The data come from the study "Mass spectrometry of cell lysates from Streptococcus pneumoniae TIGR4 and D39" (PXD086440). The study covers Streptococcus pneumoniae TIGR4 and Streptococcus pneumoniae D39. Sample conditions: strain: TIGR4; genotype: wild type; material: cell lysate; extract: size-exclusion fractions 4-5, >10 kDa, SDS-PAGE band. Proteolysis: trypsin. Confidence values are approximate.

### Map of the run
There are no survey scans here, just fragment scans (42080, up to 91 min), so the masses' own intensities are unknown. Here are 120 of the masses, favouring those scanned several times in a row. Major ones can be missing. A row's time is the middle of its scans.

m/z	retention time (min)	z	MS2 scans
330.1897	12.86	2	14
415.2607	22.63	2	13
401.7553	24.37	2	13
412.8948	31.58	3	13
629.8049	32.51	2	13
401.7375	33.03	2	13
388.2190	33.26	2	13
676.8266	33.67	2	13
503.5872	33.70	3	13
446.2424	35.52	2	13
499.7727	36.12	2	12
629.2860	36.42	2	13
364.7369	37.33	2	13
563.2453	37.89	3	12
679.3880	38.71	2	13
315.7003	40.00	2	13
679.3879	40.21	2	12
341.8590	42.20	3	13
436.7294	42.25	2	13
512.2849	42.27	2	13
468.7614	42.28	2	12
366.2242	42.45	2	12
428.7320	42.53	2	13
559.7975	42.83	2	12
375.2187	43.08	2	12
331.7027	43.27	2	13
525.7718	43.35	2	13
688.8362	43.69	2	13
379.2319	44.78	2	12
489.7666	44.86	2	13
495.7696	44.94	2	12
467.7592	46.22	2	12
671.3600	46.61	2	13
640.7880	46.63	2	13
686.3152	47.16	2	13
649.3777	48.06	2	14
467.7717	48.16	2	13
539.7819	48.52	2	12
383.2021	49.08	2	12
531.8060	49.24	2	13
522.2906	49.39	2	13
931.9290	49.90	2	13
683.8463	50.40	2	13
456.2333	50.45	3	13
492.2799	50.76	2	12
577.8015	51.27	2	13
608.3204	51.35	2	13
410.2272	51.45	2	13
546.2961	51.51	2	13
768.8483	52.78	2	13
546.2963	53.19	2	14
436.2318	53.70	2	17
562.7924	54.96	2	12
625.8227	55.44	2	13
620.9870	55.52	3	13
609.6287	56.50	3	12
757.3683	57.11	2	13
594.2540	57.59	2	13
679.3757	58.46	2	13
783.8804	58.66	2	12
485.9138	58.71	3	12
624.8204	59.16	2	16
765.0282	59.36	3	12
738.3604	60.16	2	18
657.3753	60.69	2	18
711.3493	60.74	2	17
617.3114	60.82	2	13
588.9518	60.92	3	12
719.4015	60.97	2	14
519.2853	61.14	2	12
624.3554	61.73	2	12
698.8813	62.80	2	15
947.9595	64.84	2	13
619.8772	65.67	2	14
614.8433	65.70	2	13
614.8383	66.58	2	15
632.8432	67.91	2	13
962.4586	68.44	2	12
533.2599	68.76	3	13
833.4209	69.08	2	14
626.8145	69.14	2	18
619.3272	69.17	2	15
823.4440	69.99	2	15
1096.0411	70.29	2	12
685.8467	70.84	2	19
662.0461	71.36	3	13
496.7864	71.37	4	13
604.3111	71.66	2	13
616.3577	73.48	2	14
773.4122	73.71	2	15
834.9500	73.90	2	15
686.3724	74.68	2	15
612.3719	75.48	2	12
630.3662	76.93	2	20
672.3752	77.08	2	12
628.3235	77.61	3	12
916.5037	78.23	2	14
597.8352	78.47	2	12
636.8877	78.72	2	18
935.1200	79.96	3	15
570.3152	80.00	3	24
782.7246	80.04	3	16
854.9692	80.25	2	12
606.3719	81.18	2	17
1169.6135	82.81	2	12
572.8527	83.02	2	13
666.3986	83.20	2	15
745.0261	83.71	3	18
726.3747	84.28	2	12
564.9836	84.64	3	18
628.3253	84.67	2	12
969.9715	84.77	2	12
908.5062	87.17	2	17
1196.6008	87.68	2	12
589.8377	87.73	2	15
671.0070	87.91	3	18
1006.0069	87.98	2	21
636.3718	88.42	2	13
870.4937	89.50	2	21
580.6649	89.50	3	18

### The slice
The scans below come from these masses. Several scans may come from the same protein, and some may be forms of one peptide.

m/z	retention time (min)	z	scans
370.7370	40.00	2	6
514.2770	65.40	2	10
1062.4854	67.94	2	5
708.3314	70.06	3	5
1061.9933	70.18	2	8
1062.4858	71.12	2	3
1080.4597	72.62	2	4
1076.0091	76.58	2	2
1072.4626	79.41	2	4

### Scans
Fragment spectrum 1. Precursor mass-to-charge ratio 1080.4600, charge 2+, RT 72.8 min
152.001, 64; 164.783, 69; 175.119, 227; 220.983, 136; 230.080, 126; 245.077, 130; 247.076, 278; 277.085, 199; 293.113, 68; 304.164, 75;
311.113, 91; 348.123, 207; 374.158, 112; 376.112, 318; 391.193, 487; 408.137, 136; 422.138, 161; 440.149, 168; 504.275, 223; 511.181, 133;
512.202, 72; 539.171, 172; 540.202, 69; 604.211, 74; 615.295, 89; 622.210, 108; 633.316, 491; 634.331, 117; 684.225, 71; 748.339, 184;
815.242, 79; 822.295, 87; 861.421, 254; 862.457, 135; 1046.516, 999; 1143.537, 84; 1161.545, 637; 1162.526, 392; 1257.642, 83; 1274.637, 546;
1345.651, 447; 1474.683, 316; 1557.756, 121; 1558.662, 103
Potential peptides:
- MDEYM(+15.99)EALDGQLDEISER (prob. 99%)
Identified fragments: 175.119 (y1); 304.164 (y2); 391.193 (y3); 504.275 (y4); 633.316 (y5); 748.339 (y6); 861.421 (y7); 1046.516 (y9); 1161.545 (y10); 1274.637 (y11); 1345.651 (y12); 1474.683 (y13); 247.076 (b2); 376.112 (b3); 539.171 (b4); 1143.537 (y10-H2O); 622.210 (b5-CH4SO); 822.295 (b7-CH4SO); 348.123 (a3); 511.181 (a4); 245.077 (DE internal); 277.085 (M(+15.99)E internal); 293.113 (EY internal); 408.137 (DEY internal); 422.138 (EYM(+15.99)-H2O internal); 440.149 (EYM(+15.99) internal)

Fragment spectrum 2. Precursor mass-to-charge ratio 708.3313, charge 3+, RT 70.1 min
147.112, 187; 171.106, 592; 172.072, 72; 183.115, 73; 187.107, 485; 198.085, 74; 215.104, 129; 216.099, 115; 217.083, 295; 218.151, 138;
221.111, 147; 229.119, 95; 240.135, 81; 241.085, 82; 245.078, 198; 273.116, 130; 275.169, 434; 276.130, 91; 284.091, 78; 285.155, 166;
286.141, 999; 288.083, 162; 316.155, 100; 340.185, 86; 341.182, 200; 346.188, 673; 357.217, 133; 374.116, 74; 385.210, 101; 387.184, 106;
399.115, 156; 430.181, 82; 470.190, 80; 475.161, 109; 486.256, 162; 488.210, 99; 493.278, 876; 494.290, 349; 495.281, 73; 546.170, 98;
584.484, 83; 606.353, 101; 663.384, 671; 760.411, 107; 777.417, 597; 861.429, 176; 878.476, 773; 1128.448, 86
Potential peptides:
- GLDVTDEEGDDVTNGIFAGAK (prob. 99%)
Identified fragments: 147.112 (y1); 218.151 (y2); 275.169 (y3); 493.278 (y5); 606.353 (y6); 663.384 (y7); 777.417 (y8); 878.476 (y9); 286.141 (b3); 385.210 (b4); 486.256 (b5); 760.411 (y8-NH3); 1128.448 (b11-H2O); 172.072 (NG internal); 187.107 (DV-CO internal); 215.104 (DV internal); 216.099 (TN internal); 217.083 (TD internal); 229.119 (LD internal); 245.078 (DE internal); 285.155 (NGI internal); 288.083 (GDD internal)

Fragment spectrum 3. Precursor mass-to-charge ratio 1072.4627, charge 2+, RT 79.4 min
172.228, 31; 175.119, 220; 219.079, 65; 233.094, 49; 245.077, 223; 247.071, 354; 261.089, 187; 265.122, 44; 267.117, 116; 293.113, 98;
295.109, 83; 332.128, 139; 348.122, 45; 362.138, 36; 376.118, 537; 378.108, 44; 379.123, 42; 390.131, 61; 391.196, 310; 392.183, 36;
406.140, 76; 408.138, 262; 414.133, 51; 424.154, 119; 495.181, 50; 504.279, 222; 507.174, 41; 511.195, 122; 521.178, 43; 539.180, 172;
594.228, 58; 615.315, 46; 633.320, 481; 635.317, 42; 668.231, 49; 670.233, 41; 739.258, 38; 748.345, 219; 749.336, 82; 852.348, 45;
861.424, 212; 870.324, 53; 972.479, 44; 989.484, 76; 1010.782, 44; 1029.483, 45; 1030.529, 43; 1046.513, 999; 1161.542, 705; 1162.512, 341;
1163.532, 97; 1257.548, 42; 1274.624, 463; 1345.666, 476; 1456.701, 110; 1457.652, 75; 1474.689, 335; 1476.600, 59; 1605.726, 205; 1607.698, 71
Against scan 1, the neutral mass is about 15.99 Da lighter. Recurring here: that scan's y5, y6, y7, y9, y10, y11, y12 and y13.
Potential peptides:
- MDEYMEALDGQLDEISER (prob. 99%)
Identified fragments: 175.119 (y1); 391.196 (y3); 504.279 (y4); 633.320 (y5); 748.345 (y6); 861.424 (y7); 989.484 (y8); 1046.513 (y9); 1161.542 (y10); 1274.624 (y11); 1345.666 (y12); 1474.689 (y13); 1605.726 (y14); 247.071 (b2); 376.118 (b3); 539.180 (b4); 670.233 (b5); 615.315 (y5-H2O); 972.479 (y8-NH3); 1029.483 (y9-NH3); 1456.701 (y13-H2O); 1457.652 (y13-NH3); 521.178 (b4-H2O); 219.079 (a2); 348.122 (a3); 233.094 (ME-CO internal); 245.077 (DE internal); 261.089 (ME internal); 267.117 (YM-CO internal); 293.113 (EY internal); 295.109 (YM internal); 332.128 (MEA internal); 390.131 (DEY-H2O internal); 406.140 (EYM-H2O internal); 408.138 (DEY internal); 424.154 (EYM internal)

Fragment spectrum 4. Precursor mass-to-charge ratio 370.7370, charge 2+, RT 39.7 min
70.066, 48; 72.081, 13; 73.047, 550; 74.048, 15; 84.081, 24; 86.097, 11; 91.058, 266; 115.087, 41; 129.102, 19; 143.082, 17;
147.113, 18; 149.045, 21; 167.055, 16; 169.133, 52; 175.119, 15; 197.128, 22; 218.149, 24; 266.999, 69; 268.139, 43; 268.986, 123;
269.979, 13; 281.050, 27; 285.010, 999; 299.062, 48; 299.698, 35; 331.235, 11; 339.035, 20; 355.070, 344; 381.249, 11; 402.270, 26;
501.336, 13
Potential peptides:
- AAPVALAK (prob. 90%)
Identified fragments: 147.113 (y1); 218.149 (y2); 331.235 (y3); 402.270 (y4); 501.336 (y5); 299.698 (y6(2+)); 143.082 (b2); 129.102 (y1-H2O); 115.087 (a2); 70.066 (imm P); 72.081 (imm V); 84.081 (imm K-NH3); 86.097 (imm L/I)

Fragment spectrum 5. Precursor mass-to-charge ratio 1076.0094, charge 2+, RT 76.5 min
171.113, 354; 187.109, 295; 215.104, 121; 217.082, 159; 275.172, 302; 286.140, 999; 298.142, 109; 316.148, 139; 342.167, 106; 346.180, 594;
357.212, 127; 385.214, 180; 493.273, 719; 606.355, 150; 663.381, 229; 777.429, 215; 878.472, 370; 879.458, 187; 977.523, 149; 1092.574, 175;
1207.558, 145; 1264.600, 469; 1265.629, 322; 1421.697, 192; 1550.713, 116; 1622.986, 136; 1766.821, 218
Potential peptides:
- GLDVTDEEGDDVTNGIFVGAK (prob. 90%)
Identified fragments: 275.172 (y3); 1421.697 (y14); 1766.821 (y17); 171.113 (b2); 286.140 (b3); 385.214 (b4); 357.212 (y4-NH3)

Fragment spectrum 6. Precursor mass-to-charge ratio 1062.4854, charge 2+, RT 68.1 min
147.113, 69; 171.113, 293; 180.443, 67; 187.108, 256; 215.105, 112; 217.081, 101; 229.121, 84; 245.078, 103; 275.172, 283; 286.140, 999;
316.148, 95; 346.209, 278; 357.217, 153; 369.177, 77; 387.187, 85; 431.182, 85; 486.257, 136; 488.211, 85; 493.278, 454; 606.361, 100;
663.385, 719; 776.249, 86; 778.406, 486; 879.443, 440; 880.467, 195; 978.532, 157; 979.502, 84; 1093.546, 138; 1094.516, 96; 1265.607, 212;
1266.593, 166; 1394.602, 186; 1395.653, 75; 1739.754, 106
Against scan 2, the neutral mass is about 0.98 Da heavier. Recurring here: scan 2's b3, b5, y1, y3, y5, y6 and y7. Moved by the same mass: scan 2's y8 to 778.406.
Potential peptides:
- GLDVTDEEGDDVTN(+0.98)GIFAGAK (prob. 99%)
Identified fragments: 147.113 (y1); 275.172 (y3); 346.209 (y4); 493.278 (y5); 606.361 (y6); 663.385 (y7); 778.406 (y8); 978.532 (y10); 1093.546 (y11); 1265.607 (y13); 1739.754 (y17); 171.113 (b2); 286.140 (b3); 486.257 (b5); 217.081 (TD internal); 245.078 (DE internal); 316.148 (DVT internal); 387.187 (TN(+0.98)GI internal)

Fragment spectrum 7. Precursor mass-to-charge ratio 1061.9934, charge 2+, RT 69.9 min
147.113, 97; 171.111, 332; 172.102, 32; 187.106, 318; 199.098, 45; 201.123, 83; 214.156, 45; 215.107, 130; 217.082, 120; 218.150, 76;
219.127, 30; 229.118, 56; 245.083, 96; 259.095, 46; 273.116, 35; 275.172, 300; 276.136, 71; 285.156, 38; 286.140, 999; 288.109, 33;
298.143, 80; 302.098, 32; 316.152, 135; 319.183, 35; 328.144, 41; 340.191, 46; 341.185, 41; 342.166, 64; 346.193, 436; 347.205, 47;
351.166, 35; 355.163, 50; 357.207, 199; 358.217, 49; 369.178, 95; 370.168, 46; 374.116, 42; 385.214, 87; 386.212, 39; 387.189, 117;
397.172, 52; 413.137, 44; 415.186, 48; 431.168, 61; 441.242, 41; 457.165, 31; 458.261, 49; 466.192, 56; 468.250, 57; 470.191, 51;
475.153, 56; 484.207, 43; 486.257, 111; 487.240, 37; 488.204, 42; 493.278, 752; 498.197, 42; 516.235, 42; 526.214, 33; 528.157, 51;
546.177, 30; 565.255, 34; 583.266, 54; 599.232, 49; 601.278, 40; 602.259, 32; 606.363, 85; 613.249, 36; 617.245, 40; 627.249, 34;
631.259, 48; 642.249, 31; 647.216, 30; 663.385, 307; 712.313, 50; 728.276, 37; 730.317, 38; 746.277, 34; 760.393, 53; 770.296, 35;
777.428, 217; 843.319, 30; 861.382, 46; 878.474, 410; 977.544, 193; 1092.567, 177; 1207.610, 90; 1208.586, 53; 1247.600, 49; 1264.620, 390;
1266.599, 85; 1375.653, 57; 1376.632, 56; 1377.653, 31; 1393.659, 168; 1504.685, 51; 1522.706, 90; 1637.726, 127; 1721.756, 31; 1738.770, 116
The same neutral mass as scan 2, at another charge and at about the same time. The peaks in common include scan 2's y1, y2, y3, y5, y6, y7, y8 and y9.
Potential peptides:
- GLDVTDEEGDDVTNGIFAGAK (prob. 99%)
Identified fragments: 147.113 (y1); 218.150 (y2); 275.172 (y3); 493.278 (y5); 606.363 (y6); 663.385 (y7); 777.428 (y8); 878.474 (y9); 977.544 (y10); 1092.567 (y11); 1207.610 (y12); 1264.620 (y13); 1393.659 (y14); 1522.706 (y15); 1637.726 (y16); 1738.770 (y17); 171.111 (b2); 286.140 (b3); 385.214 (b4); 486.257 (b5); 601.278 (b6); 730.317 (b7); 201.123 (y2-NH3); 760.393 (y8-NH3); 1247.600 (y13-NH3); 1375.653 (y14-H2O); 1376.632 (y14-NH3); 1504.685 (y15-H2O); 1721.756 (y17-NH3); 861.382 (y17-NH3(2+)); 468.250 (b5-H2O); 583.266 (b6-H2O); 712.313 (b7-H2O); 458.261 (a5); 217.082 (TD internal); 229.118 (LD internal); 259.095 (EE internal); 276.136 (FAG internal); 285.156 (NGI internal); 302.098 (EGD internal); 316.152 (DVT internal)

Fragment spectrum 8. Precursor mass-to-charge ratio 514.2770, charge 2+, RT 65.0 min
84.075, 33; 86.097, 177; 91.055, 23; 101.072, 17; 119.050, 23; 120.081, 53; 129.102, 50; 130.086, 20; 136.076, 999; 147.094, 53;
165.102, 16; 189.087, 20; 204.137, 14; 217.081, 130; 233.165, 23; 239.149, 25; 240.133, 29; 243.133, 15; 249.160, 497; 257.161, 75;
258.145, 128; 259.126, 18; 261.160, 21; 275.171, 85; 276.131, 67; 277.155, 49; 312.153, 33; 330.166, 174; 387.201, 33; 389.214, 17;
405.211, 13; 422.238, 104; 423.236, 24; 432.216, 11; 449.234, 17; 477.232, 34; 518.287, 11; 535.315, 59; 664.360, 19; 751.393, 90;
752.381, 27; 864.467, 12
Potential peptides:
- YLSELFQK (prob. 99%)
Identified fragments: 275.171 (y2); 422.238 (y3); 535.315 (y4); 664.360 (y5); 751.393 (y6); 864.467 (y7); 277.155 (b2); 129.102 (y1-H2O); 130.086 (y1-NH3); 257.161 (y2-H2O); 258.145 (y2-NH3); 405.211 (y3-NH3); 518.287 (y4-NH3); 249.160 (a2); 189.087 (SE-CO internal); 217.081 (SE internal); 233.165 (LF-CO internal); 243.133 (EL internal); 261.160 (LF internal); 276.131 (FQ internal); 312.153 (LSE-H2O internal); 330.166 (LSE internal); 389.214 (LFQ internal); 477.232 (SELF internal); 86.097 (imm L/I); 101.072 (imm Q); 120.081 (imm F); 136.076 (imm Y)

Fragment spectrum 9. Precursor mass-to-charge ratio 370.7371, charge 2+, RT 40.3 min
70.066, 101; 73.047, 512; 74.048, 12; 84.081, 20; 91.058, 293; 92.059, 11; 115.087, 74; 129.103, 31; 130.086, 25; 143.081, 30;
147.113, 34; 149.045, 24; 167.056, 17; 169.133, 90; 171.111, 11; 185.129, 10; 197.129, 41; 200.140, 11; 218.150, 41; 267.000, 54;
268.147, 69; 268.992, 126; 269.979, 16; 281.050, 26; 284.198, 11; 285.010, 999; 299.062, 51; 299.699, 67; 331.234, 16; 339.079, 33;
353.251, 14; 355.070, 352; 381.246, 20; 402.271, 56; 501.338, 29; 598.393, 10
Same precursor as scan 4. The peaks in common include that scan's b2, y1, y2, y3, y4, y5 and y6(2+).
Potential peptides:
- AAPVALAK (prob. 90%)
Identified fragments: 147.113 (y1); 218.150 (y2); 331.234 (y3); 402.271 (y4); 501.338 (y5); 598.393 (y6); 299.699 (y6(2+)); 143.081 (b2); 129.103 (y1-H2O); 130.086 (y1-NH3); 200.140 (y2-H2O); 115.087 (a2); 70.066 (imm P); 84.081 (imm K-NH3)

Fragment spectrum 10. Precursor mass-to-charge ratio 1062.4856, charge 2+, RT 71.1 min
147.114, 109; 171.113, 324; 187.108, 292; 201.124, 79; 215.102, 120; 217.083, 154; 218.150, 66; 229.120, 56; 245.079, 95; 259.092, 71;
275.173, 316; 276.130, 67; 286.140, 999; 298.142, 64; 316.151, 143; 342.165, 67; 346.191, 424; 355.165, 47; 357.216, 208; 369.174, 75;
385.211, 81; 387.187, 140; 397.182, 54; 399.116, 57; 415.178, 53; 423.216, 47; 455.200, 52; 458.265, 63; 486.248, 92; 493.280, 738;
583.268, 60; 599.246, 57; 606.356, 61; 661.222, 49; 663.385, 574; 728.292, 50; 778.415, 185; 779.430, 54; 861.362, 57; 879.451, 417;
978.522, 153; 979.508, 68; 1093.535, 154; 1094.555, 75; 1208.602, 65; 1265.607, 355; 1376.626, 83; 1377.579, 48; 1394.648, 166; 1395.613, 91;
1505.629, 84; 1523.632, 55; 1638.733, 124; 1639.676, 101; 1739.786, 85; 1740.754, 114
Same precursor as scan 6, but 3 min later. Shared peaks include scan 6's y5, y6, y7, y8, y10, y11, y13 and y17.
Potential peptides:
- GLDVTDEEGDDVTN(+0.98)GIFAGAK (prob. 99%)
Identified fragments: 147.114 (y1); 218.150 (y2); 275.173 (y3); 493.280 (y5); 606.356 (y6); 663.385 (y7); 778.415 (y8); 879.451 (y9); 978.522 (y10); 1093.535 (y11); 1208.602 (y12); 1265.607 (y13); 1394.648 (y14); 1638.733 (y16); 1739.786 (y17); 171.113 (b2); 286.140 (b3); 385.211 (b4); 486.248 (b5); 201.124 (y2-NH3); 1376.626 (y14-H2O); 861.362 (y17-H2O(2+)); 583.268 (b6-H2O); 357.216 (a4); 458.265 (a5); 187.108 (DV-CO internal); 215.102 (DV internal); 217.083 (TD internal); 229.120 (LD internal); 245.079 (DE internal); 259.092 (EE internal); 298.142 (DVT-H2O internal); 316.151 (DVT internal); 387.187 (TN(+0.98)GI internal)

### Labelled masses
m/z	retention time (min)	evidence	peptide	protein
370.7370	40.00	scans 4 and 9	AAPVALAK	Non-heme iron-containing ferritin (A0A0H2ZMB7)
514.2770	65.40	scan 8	YLSELFQK	Non-heme iron-containing ferritin (A0A0H2ZMB7)
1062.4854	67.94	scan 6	GLDVTDEEGDDVTN(+0.98)GIFAGAK	a variant or close relative of Non-heme iron-containing ferritin (A0A0H2ZMB7)
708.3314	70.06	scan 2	GLDVTDEEGDDVTNGIFAGAK	a variant or close relative of Non-heme iron-containing ferritin (A0A0H2ZMB7)
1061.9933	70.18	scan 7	GLDVTDEEGDDVTNGIFAGAK	a variant or close relative of Non-heme iron-containing ferritin (A0A0H2ZMB7)
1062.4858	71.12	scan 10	GLDVTDEEGDDVTN(+0.98)GIFAGAK	a variant or close relative of Non-heme iron-containing ferritin (A0A0H2ZMB7)
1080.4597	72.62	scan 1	MDEYM(+15.99)EALDGQLDEISER	Non-heme iron-containing ferritin (A0A0H2ZMB7)
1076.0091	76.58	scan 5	GLDVTDEEGDDVTNGIFVGAK	Non-heme iron-containing ferritin (A0A0H2ZMB7)
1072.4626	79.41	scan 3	MDEYMEALDGQLDEISER	Non-heme iron-containing ferritin (A0A0H2ZMB7)

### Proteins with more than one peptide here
- Scans 1, 2, 3, 4, 5, 6, 7, 8, 9 and 10: 5 peptides of Non-heme iron-containing ferritin (SPD_1402, A0A0H2ZMB7) or of its close relatives.